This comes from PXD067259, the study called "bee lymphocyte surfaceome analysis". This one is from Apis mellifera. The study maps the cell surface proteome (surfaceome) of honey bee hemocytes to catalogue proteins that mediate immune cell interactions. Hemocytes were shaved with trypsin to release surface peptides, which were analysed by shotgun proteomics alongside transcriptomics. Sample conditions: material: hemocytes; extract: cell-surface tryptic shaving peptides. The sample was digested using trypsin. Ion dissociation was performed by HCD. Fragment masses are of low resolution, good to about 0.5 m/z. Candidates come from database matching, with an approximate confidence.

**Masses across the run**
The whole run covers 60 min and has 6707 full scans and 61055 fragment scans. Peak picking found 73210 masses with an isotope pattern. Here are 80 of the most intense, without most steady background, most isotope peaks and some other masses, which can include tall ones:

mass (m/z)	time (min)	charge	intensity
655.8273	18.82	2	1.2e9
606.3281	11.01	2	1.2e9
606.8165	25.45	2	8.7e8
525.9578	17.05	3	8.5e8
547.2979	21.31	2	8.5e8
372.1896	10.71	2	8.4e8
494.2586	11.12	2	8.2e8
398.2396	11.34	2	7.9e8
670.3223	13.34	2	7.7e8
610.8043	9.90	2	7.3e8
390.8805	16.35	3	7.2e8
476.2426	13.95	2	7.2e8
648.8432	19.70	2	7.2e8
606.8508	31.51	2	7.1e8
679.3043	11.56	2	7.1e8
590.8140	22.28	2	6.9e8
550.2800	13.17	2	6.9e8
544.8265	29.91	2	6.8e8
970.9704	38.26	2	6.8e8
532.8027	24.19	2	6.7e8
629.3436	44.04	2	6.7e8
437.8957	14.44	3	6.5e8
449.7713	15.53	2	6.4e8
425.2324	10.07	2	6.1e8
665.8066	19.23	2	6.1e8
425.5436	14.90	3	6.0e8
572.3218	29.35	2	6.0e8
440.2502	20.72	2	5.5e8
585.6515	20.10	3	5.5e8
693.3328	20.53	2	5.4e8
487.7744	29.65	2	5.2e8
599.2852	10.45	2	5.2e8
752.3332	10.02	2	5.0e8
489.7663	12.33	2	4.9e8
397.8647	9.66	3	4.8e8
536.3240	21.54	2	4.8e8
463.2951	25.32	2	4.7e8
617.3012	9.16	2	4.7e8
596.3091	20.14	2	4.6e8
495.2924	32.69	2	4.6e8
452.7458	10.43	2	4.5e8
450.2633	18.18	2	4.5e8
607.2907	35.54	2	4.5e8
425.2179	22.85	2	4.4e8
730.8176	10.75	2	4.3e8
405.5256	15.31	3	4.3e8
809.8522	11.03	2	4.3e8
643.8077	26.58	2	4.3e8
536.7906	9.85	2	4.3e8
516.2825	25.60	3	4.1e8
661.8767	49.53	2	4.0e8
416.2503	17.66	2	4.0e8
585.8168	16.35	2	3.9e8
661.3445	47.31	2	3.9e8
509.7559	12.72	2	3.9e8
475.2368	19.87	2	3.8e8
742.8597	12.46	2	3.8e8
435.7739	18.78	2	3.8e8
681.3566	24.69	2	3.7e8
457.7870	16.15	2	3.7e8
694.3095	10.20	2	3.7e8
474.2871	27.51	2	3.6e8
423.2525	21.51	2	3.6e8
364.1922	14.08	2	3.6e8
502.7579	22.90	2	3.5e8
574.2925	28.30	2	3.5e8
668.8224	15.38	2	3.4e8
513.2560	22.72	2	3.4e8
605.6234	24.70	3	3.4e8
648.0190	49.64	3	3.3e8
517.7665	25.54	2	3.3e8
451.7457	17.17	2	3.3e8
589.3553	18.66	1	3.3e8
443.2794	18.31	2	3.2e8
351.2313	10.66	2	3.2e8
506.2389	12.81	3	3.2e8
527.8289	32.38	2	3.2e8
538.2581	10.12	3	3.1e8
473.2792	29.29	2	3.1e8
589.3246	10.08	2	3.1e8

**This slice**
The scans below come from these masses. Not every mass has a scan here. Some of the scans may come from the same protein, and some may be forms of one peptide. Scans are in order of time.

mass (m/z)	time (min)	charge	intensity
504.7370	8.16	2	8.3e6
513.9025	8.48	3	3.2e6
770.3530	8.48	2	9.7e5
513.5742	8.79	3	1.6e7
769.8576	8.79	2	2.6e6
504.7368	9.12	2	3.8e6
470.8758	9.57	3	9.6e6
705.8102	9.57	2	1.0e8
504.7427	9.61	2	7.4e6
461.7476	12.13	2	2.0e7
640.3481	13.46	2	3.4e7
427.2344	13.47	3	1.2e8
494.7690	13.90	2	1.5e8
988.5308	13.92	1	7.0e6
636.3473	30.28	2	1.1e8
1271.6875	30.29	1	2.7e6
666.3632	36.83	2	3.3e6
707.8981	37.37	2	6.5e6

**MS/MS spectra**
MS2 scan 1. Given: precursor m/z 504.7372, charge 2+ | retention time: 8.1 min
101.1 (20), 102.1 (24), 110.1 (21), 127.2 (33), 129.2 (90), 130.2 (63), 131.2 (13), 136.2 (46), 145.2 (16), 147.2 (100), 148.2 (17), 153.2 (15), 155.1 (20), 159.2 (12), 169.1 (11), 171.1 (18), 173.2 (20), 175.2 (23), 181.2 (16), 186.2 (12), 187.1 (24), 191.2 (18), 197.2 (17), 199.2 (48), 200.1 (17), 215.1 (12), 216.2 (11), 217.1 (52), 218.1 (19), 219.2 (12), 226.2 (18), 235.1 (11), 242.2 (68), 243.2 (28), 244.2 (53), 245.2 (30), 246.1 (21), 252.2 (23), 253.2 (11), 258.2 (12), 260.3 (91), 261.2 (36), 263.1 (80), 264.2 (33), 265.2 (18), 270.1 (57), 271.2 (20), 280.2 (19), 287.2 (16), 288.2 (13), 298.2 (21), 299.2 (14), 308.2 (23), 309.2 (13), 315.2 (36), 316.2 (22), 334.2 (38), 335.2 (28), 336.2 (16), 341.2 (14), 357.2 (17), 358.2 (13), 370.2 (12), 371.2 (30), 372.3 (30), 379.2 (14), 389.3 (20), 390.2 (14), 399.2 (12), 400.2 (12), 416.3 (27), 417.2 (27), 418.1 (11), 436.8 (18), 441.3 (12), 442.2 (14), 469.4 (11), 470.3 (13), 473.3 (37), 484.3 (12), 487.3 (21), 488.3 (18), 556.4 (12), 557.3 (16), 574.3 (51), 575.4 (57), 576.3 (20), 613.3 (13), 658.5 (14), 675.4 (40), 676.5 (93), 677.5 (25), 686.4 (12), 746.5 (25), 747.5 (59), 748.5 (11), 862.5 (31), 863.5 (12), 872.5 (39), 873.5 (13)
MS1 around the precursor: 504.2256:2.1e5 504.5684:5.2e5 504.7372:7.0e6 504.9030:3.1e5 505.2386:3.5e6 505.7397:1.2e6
Match: M(ox)DATANELK (99%)
Interpreted peaks: 129.2 y1-H2O, 147.2 y1, 235.1 a2, 242.2 y2-H2O, 260.3 y2, 263.1 b2, 334.2 b3, 389.3 y3, 556.4 y5-H2O, 557.3 y5-NH3, 574.3 y5, 675.4 y6, 746.5 y7, 862.5 b8, 863.5 b8 M+1

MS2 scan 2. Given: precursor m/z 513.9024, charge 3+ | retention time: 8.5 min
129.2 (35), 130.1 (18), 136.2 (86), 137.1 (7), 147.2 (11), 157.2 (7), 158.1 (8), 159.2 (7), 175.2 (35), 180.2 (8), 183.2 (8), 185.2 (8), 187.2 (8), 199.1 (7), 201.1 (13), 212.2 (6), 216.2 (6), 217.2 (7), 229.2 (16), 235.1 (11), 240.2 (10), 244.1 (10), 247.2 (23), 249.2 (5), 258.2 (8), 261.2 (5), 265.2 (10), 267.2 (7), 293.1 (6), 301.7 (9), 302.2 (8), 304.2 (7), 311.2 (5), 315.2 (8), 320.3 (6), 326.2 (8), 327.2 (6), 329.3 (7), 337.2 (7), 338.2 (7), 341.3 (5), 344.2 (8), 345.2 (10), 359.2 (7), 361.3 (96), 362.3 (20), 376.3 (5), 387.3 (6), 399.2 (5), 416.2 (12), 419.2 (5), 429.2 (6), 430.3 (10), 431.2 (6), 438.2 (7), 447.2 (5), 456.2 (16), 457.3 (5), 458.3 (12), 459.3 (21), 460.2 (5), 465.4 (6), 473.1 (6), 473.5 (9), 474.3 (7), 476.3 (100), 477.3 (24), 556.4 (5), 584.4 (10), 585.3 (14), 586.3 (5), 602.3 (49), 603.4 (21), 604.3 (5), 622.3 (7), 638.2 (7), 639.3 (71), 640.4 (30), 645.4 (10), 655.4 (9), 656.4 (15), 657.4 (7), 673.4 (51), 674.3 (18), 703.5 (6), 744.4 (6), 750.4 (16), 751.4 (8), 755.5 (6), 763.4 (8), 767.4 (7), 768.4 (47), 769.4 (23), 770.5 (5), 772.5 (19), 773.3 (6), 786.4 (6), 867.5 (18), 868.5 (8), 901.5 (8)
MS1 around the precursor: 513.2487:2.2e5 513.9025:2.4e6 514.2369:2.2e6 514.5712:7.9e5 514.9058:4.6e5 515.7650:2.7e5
Match: KETNEAVEYN(deam)GER (95%)
Interpreted peaks: 136.2 Y immonium, 157.2 y1-H2O, 175.2 y1, 240.2 b2-H2O, 258.2 b2, 301.7 b5++, 304.2 y2, 337.2 b6++, 341.3 b3-H2O, 344.2 y3-NH3, 359.2 b3, 361.3 y3, 362.3 y3 M+1, 456.2 b4-NH3, 457.3 b4-NH3 M+1, 458.3 y4-H2O, 459.3 y4-NH3, 460.2 y4-NH3 M+1, 476.3 y4, 477.3 y4 M+1, 584.4 b5-H2O, 585.3 b5-NH3, 586.3 b5-NH3 M+1, 602.3 b5, 603.4 b5 M+1, 622.3 y5-NH3, 639.3 y5, 640.4 y5 M+1, 655.4 b6-H2O, 656.4 b6-NH3, 657.4 b6-NH3 M+1, 673.4 b6, 674.3 b6 M+1, 750.4 y6-H2O, 768.4 y6, 769.4 y6 M+1, 772.5 b7, 773.3 b7 M+1, 867.5 y7, 868.5 y7 M+1, 901.5 b8

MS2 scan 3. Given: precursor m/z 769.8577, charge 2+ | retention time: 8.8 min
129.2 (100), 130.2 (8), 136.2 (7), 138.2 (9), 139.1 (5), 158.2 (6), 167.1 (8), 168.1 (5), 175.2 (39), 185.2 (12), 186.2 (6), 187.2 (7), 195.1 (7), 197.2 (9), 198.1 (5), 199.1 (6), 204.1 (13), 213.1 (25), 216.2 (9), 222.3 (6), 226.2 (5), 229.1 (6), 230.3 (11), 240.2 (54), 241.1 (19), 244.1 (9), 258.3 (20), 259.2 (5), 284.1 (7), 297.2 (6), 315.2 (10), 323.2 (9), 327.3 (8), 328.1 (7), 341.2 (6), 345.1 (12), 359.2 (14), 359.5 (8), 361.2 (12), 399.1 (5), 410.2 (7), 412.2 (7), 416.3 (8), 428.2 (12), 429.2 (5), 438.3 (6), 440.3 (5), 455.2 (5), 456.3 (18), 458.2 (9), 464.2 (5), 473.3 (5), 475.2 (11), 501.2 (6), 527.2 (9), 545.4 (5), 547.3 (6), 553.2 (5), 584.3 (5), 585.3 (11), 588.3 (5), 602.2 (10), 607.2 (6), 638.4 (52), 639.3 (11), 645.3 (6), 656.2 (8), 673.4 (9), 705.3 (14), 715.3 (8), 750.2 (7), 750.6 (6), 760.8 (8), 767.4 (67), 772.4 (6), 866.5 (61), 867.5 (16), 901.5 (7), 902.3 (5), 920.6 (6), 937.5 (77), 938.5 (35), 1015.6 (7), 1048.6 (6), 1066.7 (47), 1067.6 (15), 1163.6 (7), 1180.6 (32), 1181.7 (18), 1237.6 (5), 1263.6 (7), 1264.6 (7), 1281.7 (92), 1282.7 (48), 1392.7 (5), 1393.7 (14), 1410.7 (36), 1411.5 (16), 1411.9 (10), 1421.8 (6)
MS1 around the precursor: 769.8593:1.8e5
Against scan 2, the neutral mass is about 0.98 Da lighter. Shared peaks include scan 2's b2, b3, b5, b6, b7, b8, y1 and y3.
Match: KETNEAVEYNGER (99%)
Interpreted peaks: 136.2 Y immonium, 158.2 y1-NH3, 175.2 y1, 230.3 a2, 240.2 b2-H2O, 258.3 b2, 341.2 b3-H2O, 359.2 b3, 361.2 y3, 455.2 b4-H2O, 456.3 b4-NH3, 458.2 y4-NH3, 473.3 b4, 475.2 y4, 584.3 b5-H2O, 585.3 b5-NH3, 602.2 b5, 638.4 y5, 639.3 y5 M+1, 673.4 b6, 767.4 y6, 772.4 b7, 866.5 y7, 867.5 y7 M+1, 901.5 b8, 902.3 b8 M+1, 920.6 y8-NH3, 937.5 y8, 938.5 y8 M+1, 1048.6 y9-H2O, 1066.7 y9, 1067.6 y9 M+1, 1163.6 y10-NH3, 1180.6 y10, 1181.7 y10 M+1, 1263.6 y11-H2O, 1281.7 y11, 1282.7 y11 M+1, 1392.7 y12-H2O, 1393.7 y12-NH3, 1410.7 y12, 1411.5 y12 M+1

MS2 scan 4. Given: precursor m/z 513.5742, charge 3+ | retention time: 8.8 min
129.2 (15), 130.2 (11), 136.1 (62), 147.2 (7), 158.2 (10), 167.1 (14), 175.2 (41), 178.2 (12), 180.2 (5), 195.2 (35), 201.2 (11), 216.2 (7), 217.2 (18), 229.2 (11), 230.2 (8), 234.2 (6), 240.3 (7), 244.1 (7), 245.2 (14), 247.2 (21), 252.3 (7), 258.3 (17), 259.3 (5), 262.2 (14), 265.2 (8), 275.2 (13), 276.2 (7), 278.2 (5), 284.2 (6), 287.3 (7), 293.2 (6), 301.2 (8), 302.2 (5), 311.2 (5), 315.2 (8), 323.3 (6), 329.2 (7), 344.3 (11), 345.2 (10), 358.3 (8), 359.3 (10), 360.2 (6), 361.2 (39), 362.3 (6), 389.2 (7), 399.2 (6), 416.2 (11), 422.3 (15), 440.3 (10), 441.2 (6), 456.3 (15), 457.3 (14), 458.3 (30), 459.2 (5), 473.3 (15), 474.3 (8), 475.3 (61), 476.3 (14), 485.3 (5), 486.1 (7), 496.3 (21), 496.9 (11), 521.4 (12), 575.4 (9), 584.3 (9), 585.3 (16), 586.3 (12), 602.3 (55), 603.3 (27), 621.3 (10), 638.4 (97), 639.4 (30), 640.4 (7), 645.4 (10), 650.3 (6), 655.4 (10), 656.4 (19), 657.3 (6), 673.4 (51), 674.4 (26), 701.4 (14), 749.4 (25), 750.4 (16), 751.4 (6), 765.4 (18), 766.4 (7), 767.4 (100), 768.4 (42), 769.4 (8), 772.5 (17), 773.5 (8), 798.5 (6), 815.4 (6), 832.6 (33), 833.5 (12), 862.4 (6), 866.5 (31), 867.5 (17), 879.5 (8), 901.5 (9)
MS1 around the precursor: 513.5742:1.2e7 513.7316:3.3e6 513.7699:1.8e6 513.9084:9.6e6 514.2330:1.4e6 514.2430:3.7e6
The same neutral mass as scan 3, in a different charge state and at about the same time. Recurring here: that scan's b7, b8, y1, y3, y4, y5, y6 and y7.
Match: KETNEAVEYNGER (99%)
Interpreted peaks: 136.1 Y immonium, 158.2 y1-NH3, 175.2 y1, 180.2 b3++, 240.3 b2-H2O, 258.3 b2, 344.3 y3-NH3, 359.3 b3, 361.2 y3, 362.3 y3 M+1, 456.3 b4-NH3, 458.3 y4-NH3, 459.2 y4-NH3 M+1, 473.3 b4, 475.3 y4, 476.3 y4 M+1, 584.3 b5-H2O, 585.3 b5-NH3, 602.3 b5, 603.3 b5 M+1, 621.3 y5-NH3, 638.4 y5, 639.4 y5 M+1, 673.4 b6, 674.4 b6 M+1, 767.4 y6, 768.4 y6 M+1, 772.5 b7, 773.5 b7 M+1, 866.5 y7, 867.5 y7 M+1, 901.5 b8

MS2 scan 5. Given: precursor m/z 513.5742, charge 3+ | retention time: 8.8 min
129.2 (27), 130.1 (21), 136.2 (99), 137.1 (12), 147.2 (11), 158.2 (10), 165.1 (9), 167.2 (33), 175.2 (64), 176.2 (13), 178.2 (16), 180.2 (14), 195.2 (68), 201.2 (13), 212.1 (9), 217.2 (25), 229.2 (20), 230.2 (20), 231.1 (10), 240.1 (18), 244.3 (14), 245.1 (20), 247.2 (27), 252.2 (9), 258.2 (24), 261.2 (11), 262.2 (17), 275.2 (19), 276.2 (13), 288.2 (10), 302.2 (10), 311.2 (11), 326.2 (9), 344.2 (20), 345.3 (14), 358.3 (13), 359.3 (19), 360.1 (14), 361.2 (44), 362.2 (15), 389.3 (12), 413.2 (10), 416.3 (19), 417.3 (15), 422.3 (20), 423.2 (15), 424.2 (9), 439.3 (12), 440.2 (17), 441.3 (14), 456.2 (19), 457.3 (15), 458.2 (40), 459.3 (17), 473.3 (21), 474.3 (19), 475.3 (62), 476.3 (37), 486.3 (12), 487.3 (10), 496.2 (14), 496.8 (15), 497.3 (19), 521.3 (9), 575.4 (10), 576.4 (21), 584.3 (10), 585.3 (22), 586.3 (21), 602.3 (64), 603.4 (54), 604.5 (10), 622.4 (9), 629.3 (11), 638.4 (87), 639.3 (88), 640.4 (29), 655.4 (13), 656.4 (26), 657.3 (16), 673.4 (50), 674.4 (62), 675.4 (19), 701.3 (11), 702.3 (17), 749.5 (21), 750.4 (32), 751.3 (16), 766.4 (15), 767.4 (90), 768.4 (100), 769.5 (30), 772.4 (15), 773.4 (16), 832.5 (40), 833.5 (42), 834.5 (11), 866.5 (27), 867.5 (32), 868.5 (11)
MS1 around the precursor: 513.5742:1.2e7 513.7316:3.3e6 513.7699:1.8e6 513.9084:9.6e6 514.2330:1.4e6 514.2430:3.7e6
The same precursor as scan 4 and at about the same time. Shared peaks include that scan's b6, b7, y1, y3, y4, y5, y6 and y7.
Match: KETNEAVEYNGER (99%)
Interpreted peaks: 136.2 Y immonium, 158.2 y1-NH3, 175.2 y1, 258.2 b2, 344.2 y3-NH3, 359.3 b3, 361.2 y3, 362.2 y3 M+1, 473.3 b4, 475.3 y4, 584.3 b5-H2O, 585.3 b5-NH3, 602.3 b5, 638.4 y5, 673.4 b6, 767.4 y6, 772.4 b7, 866.5 y7

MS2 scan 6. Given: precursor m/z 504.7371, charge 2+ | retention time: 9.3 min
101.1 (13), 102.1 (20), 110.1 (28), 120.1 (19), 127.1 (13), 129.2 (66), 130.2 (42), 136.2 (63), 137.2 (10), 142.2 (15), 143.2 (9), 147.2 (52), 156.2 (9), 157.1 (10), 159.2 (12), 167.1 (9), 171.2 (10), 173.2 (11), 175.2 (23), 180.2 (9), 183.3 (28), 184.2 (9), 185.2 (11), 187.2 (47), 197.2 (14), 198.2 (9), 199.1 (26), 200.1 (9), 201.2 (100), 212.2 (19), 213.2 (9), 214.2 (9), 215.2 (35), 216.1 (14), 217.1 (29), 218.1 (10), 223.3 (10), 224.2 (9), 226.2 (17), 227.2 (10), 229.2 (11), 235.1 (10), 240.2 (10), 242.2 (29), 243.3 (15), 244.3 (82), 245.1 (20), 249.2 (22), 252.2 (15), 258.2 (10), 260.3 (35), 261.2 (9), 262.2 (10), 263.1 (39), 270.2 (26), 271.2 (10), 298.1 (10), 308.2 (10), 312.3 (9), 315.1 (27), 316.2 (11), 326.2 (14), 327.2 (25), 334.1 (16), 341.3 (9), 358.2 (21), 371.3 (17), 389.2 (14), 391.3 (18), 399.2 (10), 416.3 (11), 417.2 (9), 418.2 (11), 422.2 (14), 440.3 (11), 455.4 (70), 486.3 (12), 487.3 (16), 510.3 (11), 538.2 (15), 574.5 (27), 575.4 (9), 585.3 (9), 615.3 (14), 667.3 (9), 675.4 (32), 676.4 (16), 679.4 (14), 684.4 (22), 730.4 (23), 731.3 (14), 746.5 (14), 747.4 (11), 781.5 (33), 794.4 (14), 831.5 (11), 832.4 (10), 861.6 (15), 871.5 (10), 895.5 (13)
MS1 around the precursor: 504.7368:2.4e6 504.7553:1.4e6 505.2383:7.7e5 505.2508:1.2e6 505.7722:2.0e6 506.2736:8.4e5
The same precursor as scan 1. The peaks in common include that scan's b2, b3, y1, y2, y5, y6 and y7.
Match: M(ox)DATANELK (99%)
Interpreted peaks: 120.1 a1, 129.2 y1-H2O, 147.2 y1, 235.1 a2, 242.2 y2-H2O, 260.3 y2, 263.1 b2, 334.1 b3, 371.3 y3-H2O, 486.3 y4-NH3, 574.5 y5, 575.4 y5 M+1, 675.4 y6, 676.4 y6 M+1, 746.5 y7, 861.6 y8

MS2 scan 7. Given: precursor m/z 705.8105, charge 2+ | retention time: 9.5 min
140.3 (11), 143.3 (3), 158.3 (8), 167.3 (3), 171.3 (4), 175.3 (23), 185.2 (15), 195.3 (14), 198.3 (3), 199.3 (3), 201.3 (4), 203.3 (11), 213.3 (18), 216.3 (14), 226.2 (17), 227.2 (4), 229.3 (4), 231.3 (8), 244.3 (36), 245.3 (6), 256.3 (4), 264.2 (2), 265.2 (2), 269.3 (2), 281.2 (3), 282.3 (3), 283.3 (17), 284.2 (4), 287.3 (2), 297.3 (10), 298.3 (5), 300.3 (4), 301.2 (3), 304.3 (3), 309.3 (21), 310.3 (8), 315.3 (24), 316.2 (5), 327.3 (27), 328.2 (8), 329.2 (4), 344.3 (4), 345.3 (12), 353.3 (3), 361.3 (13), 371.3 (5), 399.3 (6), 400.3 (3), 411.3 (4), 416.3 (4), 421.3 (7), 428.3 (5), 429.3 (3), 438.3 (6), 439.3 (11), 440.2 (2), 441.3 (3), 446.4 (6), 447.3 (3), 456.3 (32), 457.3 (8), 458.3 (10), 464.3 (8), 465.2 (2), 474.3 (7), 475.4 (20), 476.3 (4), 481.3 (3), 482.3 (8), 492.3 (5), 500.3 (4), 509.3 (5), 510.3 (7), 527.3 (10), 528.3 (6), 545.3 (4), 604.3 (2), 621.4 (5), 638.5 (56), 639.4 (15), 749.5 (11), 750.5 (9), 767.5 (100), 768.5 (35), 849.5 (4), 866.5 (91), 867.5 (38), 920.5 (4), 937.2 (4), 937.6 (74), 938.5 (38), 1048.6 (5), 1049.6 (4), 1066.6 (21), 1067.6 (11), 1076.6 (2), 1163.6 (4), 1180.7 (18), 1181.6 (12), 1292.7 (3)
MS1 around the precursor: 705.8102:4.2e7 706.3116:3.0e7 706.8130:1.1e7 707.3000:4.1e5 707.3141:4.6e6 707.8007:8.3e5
Relative to scan 4, the neutral mass is about 128.09 Da lighter. Recurring here: that scan's y1, y3, y4, y5, y6 and y7. Shifted by that mass: scan 4's b3 to 231.3 (b2 here), b4 to 345.3 (b3 here), b5 to 474.3 (b4 here), b6 to 545.3 (b5 here).
Match: ETNEAVEYNGER (99%)
Interpreted peaks: 158.3 y1-NH3, 175.3 y1, 203.3 a2, 213.3 b2-H2O, 231.3 b2, 287.3 y2-NH3, 304.3 y2, 327.3 b3-H2O, 344.3 y3-NH3, 345.3 b3, 361.3 y3, 446.4 a4, 456.3 b4-H2O, 458.3 y4-NH3, 474.3 b4, 475.4 y4, 476.3 y4 M+1, 527.3 b5-H2O, 545.3 b5, 621.4 y5-NH3, 638.5 y5, 639.4 y5 M+1, 749.5 y6-H2O, 767.5 y6, 768.5 y6 M+1, 849.5 y7-NH3, 866.5 y7, 867.5 y7 M+1, 920.5 y8-NH3, 937.6 y8, 938.5 y8 M+1, 1048.6 y9-H2O, 1066.6 y9, 1067.6 y9 M+1, 1163.6 y10-NH3, 1180.7 y10, 1181.6 y10 M+1

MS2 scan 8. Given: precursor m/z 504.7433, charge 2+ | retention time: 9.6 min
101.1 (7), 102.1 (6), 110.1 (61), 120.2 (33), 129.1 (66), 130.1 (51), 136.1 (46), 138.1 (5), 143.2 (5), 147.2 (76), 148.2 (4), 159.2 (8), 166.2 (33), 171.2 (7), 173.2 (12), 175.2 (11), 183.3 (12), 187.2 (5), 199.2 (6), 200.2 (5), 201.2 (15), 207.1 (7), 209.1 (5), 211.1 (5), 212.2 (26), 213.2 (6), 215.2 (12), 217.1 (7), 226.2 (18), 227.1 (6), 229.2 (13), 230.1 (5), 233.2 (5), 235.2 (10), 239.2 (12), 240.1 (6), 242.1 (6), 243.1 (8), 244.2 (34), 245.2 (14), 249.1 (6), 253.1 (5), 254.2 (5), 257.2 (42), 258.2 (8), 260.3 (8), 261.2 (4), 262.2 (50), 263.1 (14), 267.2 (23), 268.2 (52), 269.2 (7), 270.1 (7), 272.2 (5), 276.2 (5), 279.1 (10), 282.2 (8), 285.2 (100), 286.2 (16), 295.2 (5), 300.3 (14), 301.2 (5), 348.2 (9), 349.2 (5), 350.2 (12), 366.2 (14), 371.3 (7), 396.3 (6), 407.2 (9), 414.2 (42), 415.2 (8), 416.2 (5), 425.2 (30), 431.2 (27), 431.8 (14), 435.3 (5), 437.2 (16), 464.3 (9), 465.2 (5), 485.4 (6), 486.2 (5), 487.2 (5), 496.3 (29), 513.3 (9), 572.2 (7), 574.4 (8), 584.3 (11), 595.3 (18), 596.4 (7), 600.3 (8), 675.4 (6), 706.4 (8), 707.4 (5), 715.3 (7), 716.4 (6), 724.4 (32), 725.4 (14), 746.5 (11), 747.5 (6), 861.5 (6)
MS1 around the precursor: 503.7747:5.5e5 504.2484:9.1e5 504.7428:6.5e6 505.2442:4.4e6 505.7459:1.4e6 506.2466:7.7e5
Match: FHEVAYDK (99%)
Interpreted peaks: 110.1 H immonium, 129.1 y1-H2O, 136.1 Y immonium, 147.2 y1, 244.2 y2-H2O, 257.2 a2, 262.2 y2, 267.2 b2-H2O, 285.2 b2, 396.3 b3-H2O, 414.2 b3, 415.2 b3 M+1, 425.2 y3, 431.2 y7++, 496.3 y4, 513.3 b4, 584.3 b5, 595.3 y5, 596.4 y5 M+1, 706.4 y6-H2O, 724.4 y6, 725.4 y6 M+1, 861.5 y7

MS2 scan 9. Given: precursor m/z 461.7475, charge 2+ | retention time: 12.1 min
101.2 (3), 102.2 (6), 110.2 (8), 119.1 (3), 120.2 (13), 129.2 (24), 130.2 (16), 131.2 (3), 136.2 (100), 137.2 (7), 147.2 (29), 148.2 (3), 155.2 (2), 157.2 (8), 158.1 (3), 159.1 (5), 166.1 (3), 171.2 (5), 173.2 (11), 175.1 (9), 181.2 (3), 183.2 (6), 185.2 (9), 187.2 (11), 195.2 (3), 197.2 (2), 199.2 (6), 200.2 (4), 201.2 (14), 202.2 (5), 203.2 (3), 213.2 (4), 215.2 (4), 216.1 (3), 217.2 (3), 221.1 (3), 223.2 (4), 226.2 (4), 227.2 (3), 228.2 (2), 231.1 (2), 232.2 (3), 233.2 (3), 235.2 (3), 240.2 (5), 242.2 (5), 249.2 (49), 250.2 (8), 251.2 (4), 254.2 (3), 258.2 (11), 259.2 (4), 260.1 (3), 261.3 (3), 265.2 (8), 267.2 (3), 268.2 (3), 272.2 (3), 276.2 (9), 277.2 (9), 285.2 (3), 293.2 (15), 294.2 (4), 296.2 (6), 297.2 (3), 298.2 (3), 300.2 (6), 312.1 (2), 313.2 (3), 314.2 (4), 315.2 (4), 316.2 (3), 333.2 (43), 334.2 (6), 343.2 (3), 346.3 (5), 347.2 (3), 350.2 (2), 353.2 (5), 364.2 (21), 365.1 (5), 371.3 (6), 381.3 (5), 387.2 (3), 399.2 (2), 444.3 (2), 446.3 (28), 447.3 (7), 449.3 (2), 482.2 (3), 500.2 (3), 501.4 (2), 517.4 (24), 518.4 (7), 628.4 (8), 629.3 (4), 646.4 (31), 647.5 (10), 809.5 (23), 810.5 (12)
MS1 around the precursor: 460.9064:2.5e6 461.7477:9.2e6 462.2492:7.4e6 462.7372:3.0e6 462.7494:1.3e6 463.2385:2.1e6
Match: IYEALGEK (99%)
Interpreted peaks: 129.2 y1-H2O, 136.2 Y immonium, 147.2 y1, 249.2 a2, 258.2 y2-H2O, 276.2 y2, 277.2 b2, 333.2 y3, 446.3 y4, 447.3 y4 M+1, 517.4 y5, 518.4 y5 M+1, 628.4 y6-H2O, 646.4 y6, 809.5 y7, 810.5 y7 M+1

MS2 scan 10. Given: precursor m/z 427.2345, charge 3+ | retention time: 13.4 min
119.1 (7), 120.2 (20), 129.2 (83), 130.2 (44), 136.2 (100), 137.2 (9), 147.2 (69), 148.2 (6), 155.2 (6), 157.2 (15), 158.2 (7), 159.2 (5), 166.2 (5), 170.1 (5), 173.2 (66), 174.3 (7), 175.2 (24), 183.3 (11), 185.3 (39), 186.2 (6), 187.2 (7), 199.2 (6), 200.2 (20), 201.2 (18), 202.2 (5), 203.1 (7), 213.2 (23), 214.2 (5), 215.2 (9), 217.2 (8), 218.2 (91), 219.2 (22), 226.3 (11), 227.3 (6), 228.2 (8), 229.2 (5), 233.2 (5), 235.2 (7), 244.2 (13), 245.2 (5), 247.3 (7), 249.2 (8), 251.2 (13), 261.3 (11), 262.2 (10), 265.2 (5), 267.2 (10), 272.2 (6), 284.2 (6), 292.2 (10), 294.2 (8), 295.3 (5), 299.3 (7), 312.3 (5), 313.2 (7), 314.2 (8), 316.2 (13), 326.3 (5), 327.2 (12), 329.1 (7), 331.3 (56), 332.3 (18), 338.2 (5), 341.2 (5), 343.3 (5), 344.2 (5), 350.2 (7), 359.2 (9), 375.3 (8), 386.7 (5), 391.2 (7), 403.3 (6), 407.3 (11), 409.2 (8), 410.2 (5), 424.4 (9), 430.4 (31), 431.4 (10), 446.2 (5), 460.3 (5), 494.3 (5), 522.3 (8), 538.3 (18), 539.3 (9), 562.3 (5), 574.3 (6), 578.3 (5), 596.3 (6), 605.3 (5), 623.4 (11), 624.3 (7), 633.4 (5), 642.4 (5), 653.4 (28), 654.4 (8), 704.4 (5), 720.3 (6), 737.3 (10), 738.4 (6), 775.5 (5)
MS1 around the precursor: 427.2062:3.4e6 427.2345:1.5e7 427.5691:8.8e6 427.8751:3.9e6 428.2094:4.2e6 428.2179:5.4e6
Match: YKDSENLVIAK (99%)
Interpreted peaks: 129.2 y1-H2O, 136.2 Y immonium, 147.2 y1, 200.2 y2-H2O, 218.2 y2, 272.2 y5++, 292.2 b2, 331.3 y3, 407.3 b3, 430.4 y4, 431.4 y4 M+1, 494.3 b4, 623.4 b5, 737.3 b6, 738.4 b6 M+1

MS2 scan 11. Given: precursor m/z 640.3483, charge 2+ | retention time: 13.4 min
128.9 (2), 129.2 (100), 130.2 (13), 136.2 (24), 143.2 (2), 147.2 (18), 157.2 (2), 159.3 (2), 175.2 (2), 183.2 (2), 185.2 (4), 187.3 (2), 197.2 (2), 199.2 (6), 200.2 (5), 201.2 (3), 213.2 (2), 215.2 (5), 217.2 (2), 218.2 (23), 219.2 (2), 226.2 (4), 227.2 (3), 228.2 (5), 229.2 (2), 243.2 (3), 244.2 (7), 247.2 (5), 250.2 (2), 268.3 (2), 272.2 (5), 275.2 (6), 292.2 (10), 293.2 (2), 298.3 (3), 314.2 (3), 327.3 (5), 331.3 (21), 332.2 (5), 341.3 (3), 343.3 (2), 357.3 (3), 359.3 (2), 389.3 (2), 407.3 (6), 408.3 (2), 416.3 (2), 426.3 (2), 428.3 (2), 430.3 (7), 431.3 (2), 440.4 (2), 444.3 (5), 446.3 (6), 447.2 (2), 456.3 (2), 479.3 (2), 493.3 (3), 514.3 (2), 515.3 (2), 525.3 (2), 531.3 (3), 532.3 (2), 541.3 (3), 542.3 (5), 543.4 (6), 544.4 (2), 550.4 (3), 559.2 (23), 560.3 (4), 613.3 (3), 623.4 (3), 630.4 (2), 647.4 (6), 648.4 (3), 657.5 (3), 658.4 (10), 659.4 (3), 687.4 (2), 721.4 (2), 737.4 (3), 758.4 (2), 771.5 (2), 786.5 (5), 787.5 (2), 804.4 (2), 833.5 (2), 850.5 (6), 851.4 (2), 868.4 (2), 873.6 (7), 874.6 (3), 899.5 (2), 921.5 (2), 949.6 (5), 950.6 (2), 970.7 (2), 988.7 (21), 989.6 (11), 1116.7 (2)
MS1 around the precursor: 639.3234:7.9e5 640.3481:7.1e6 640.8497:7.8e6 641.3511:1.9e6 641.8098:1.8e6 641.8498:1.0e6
Same neutral mass as scan 10, at another charge and at about the same time. Recurring here: scan 10's b2, b3, b5, b6, y1, y2, y3 and y4.
Match: YKDSENLVIAK (99%)
Interpreted peaks: 129.2 y1-H2O, 147.2 y1, 218.2 y2, 275.2 b2-NH3, 292.2 b2, 331.3 y3, 389.3 b3-H2O, 407.3 b3, 408.3 b3 M+1, 430.3 y4, 431.3 y4 M+1, 543.4 y5, 544.4 y5 M+1, 559.2 y10++, 623.4 b5, 657.5 y6, 737.4 b6, 786.5 y7, 787.5 y7 M+1, 833.5 b7-NH3, 850.5 b7, 851.4 b7 M+1, 873.6 y8, 874.6 y8 M+1, 949.6 b8, 950.6 b8 M+1, 988.7 y9, 989.6 y9 M+1

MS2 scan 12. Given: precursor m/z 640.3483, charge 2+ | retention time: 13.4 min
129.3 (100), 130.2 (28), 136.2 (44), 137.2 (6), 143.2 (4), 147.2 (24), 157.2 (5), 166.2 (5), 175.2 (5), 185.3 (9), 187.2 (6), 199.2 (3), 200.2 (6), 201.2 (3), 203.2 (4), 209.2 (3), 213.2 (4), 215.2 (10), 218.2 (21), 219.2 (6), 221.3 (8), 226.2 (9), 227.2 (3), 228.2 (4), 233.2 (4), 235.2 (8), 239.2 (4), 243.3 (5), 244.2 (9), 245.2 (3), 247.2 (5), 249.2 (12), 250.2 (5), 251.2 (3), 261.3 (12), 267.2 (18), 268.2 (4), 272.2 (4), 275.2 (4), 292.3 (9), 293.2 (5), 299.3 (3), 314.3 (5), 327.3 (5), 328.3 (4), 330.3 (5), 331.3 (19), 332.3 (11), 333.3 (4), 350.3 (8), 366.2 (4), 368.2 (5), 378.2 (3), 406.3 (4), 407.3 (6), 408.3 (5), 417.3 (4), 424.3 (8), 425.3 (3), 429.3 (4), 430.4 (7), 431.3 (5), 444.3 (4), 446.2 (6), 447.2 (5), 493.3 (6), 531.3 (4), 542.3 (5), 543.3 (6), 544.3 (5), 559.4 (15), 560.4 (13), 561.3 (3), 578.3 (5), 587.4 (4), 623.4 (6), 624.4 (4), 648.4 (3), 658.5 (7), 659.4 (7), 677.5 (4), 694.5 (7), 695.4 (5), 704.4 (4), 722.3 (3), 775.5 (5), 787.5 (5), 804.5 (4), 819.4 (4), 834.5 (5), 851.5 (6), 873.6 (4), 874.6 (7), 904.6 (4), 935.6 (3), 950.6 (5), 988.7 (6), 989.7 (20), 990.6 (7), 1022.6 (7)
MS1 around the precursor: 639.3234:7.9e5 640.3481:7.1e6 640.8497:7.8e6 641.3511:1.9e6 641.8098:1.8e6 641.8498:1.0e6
The same precursor as scan 11 and at about the same time. Recurring here: that scan's b3, b5, y1, y2, y3, y4, y8 and y9.
Match: YKDSENLVIAK (99%)
Interpreted peaks: 129.3 y1-H2O, 147.2 y1, 200.2 y2-H2O, 218.2 y2, 275.2 b2-NH3, 292.3 b2, 314.3 y3-NH3, 331.3 y3, 407.3 b3, 430.4 y4, 623.4 b5, 873.6 y8, 988.7 y9

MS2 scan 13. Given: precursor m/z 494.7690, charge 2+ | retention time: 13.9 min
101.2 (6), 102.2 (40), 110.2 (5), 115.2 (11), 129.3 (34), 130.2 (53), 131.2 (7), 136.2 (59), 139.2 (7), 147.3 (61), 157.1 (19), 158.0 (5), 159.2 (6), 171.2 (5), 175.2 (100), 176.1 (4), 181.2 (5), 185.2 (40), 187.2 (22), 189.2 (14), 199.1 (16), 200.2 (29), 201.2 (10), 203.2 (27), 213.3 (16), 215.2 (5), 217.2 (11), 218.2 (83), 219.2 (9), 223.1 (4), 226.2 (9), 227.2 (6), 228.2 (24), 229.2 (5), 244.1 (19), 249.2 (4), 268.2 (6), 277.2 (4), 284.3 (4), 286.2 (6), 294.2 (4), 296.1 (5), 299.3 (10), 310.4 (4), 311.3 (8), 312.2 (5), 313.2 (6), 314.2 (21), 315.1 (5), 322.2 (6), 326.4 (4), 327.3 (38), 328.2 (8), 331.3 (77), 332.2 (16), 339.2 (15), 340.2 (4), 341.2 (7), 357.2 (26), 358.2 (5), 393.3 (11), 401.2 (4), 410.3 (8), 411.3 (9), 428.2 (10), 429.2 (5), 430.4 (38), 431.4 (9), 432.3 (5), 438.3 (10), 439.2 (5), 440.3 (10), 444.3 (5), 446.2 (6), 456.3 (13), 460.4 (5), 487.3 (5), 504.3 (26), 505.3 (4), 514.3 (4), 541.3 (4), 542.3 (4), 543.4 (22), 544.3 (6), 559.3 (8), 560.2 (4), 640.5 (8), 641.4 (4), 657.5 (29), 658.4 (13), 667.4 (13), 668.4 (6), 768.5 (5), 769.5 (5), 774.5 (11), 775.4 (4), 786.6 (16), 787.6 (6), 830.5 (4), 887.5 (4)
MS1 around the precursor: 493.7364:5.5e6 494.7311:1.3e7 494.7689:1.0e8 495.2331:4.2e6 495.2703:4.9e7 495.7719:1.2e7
Compared with scan 10, this peptide measures about 291.16 Da lighter. The peaks in common include that scan's y1, y2, y3 and y4. Moved by the same mass: scan 10's b4 to 203.2 (b2 here), b6 to 446.2 (b4 here).
Match: DSENLVIAK (99%)
Interpreted peaks: 130.2 y1-NH3, 147.3 y1, 175.2 a2, 185.2 b2-H2O, 200.2 y2-H2O, 203.2 b2, 218.2 y2, 314.2 b3-H2O, 331.3 y3, 428.2 b4-H2O, 430.4 y4, 431.4 y4 M+1, 446.2 b4, 541.3 b5-H2O, 543.4 y5, 544.3 y5 M+1, 559.3 b5, 640.5 y6-NH3 or b6-H2O, 657.5 y6, 768.5 y7-H2O, 769.5 y7-NH3, 786.6 y7, 787.6 y7 M+1

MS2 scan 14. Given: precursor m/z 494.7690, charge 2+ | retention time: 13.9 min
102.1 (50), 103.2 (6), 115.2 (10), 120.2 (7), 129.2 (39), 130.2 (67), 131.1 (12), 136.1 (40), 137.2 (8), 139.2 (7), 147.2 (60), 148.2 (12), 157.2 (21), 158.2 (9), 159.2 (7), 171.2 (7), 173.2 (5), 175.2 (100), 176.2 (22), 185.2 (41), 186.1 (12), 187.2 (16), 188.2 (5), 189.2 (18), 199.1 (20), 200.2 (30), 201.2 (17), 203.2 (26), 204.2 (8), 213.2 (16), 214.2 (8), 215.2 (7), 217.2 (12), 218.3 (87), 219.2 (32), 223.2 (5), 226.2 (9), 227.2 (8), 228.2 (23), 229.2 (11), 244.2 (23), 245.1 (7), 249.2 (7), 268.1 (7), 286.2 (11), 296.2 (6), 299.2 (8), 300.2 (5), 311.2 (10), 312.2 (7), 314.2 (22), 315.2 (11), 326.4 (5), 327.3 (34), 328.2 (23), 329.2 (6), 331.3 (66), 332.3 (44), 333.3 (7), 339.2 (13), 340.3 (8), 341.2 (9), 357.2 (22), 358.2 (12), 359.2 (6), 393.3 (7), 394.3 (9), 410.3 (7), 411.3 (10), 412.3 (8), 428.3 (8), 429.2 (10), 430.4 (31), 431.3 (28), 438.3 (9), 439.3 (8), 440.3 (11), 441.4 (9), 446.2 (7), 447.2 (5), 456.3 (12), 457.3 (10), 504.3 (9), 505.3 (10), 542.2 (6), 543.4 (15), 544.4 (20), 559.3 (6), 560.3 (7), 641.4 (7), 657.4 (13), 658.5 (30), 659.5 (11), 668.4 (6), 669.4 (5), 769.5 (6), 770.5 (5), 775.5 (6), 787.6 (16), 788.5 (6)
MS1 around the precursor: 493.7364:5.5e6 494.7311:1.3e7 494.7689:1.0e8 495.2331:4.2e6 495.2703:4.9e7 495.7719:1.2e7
The same precursor as scan 13 and at about the same time. The peaks in common include that scan's b4, b5, y1, y2, y3, y4, y5 and y6.
Match: DSENLVIAK (99%)
Interpreted peaks: 129.2 y1-H2O, 130.2 y1-NH3, 147.2 y1, 175.2 a2, 185.2 b2-H2O, 200.2 y2-H2O, 203.2 b2, 218.3 y2, 314.2 b3-H2O, 331.3 y3, 428.3 b4-H2O, 429.2 b4-NH3, 430.4 y4, 446.2 b4, 542.2 b5-NH3, 543.4 y5, 559.3 b5, 641.4 b6-NH3, 657.4 y6

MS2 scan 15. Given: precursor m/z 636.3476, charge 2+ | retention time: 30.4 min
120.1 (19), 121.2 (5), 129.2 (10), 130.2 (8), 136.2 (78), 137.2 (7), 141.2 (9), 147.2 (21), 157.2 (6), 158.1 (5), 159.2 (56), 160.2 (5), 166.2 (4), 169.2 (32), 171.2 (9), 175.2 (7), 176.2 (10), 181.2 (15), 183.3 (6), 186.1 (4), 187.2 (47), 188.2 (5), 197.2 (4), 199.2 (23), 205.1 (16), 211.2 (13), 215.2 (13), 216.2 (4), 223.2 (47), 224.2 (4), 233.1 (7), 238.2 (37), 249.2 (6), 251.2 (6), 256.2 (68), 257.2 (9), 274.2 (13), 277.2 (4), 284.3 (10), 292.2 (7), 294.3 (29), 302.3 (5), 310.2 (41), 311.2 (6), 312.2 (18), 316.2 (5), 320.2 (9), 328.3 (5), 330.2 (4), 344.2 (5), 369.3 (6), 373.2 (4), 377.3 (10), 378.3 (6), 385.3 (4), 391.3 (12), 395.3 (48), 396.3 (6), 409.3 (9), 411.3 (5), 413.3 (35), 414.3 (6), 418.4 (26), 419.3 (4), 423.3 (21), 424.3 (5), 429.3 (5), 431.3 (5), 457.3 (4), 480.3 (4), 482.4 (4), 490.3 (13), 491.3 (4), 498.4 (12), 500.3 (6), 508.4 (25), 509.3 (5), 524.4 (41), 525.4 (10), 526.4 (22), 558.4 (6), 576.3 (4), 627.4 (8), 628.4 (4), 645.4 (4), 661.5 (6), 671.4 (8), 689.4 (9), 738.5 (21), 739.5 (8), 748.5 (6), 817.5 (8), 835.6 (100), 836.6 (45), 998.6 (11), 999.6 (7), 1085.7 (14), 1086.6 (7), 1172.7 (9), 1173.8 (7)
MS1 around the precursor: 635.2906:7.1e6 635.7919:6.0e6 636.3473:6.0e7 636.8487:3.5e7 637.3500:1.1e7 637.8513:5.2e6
Match: VSSYPTITLYK (99%)
Interpreted peaks: 129.2 y1-H2O, 136.2 Y immonium, 147.2 y1, 159.2 a2, 169.2 b2-H2O, 187.2 b2, 256.2 b3-H2O, 274.2 b3, 292.2 y2-H2O, 310.2 y2, 409.3 a4, 418.4 y7++, 423.3 y3, 424.3 y3 M+1, 524.4 y4, 525.4 y4 M+1, 627.4 p-H2O++, 738.5 y6, 739.5 y6 M+1, 748.5 b7, 817.5 y7-H2O, 835.6 y7, 836.6 y7 M+1, 998.6 y8, 999.6 y8 M+1, 1085.7 y9, 1086.6 y9 M+1, 1172.7 y10, 1173.8 y10 M+1

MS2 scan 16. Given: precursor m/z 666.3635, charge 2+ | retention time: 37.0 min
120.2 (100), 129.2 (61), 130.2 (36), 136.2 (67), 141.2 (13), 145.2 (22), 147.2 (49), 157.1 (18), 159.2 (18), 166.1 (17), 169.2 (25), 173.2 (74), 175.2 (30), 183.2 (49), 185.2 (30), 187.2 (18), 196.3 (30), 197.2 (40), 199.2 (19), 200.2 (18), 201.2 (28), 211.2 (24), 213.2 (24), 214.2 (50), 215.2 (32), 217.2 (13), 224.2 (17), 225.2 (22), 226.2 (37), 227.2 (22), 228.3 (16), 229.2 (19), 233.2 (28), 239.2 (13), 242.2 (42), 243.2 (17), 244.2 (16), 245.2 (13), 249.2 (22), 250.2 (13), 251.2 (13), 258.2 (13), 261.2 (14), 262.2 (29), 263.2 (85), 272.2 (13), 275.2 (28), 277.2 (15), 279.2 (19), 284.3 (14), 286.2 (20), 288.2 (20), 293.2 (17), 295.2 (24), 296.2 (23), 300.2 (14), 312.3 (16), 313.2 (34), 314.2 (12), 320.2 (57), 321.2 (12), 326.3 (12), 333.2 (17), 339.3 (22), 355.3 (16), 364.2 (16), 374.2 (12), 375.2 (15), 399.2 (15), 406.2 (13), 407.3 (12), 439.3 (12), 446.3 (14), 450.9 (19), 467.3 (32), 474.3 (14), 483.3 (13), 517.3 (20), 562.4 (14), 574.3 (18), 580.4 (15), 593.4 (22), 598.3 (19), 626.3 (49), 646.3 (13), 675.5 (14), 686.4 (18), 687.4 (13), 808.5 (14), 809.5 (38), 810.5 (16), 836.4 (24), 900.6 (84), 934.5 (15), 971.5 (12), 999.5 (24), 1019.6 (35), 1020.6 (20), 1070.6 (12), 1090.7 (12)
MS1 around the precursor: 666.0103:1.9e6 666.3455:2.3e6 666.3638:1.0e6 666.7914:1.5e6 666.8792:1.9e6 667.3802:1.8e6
Compared with scan 9, this peptide measures about 409.23 Da heavier. Shared peaks include that scan's y1, y3, y4, y5, y6 and y7. Moved by the same mass: that scan's b2 to 686.4 (b6 here).
Match: QLAPIYEALGEK (98%)
Interpreted peaks: 129.2 y1-H2O, 136.2 Y immonium, 147.2 y1, 214.2 a2, 224.2 b2-H2O, 225.2 b2-NH3, 242.2 b2, 295.2 b3-H2O, 313.2 b3, 333.2 y3, 446.3 y4, 517.3 y5, 646.3 y6, 686.4 b6, 809.5 y7, 810.5 y7 M+1, 1019.6 y9, 1020.6 y9 M+1, 1090.7 y10

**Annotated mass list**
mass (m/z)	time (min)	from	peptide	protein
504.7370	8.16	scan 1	M(ox)DATANELK	Protein disulfide-isomerase (A0A7M7SQD3)
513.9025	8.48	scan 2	KETNEAVEYN(deam)GER	Protein disulfide-isomerase (A0A7M7SQD3)
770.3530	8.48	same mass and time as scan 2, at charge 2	KETNEAVEYN(deam)GER	Protein disulfide-isomerase (A0A7M7SQD3)
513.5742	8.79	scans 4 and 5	KETNEAVEYNGER	Protein disulfide-isomerase (A0A7M7SQD3)
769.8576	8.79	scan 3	KETNEAVEYNGER	Protein disulfide-isomerase (A0A7M7SQD3)
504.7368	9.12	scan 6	M(ox)DATANELK	Protein disulfide-isomerase (A0A7M7SQD3)
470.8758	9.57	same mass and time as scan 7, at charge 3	ETNEAVEYNGER	Protein disulfide-isomerase (A0A7M7SQD3)
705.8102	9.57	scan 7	ETNEAVEYNGER	Protein disulfide-isomerase (A0A7M7SQD3)
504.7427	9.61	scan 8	FHEVAYDK	Protein disulfide-isomerase (A0A7M7SQD3)
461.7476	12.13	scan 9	IYEALGEK	Protein disulfide-isomerase (A0A7M7SQD3)
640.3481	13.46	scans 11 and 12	YKDSENLVIAK	Protein disulfide-isomerase (A0A7M7SQD3)
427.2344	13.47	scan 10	YKDSENLVIAK	Protein disulfide-isomerase (A0A7M7SQD3)
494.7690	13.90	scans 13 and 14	DSENLVIAK	Protein disulfide-isomerase (A0A7M7SQD3)
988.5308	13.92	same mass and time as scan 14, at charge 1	DSENLVIAK	Protein disulfide-isomerase (A0A7M7SQD3)
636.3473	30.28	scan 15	VSSYPTITLYK	Protein disulfide-isomerase (A0A7M7SQD3)
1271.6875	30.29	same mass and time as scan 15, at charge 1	VSSYPTITLYK	Protein disulfide-isomerase (A0A7M7SQD3)
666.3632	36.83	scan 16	QLAPIYEALGEK	Protein disulfide-isomerase (A0A7M7SQD3)
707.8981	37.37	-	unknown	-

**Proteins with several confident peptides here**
- Scans 1, 2, 3, 4, 5, 6, 7, 8, 9, 10, 11, 12, 13, 14, 15 and 16: 9 peptides of Protein disulfide-isomerase (LOC551435, A0A7M7SQD3). These scans cover residues 375-382, 400-431 and 435-458 of its 495 residues.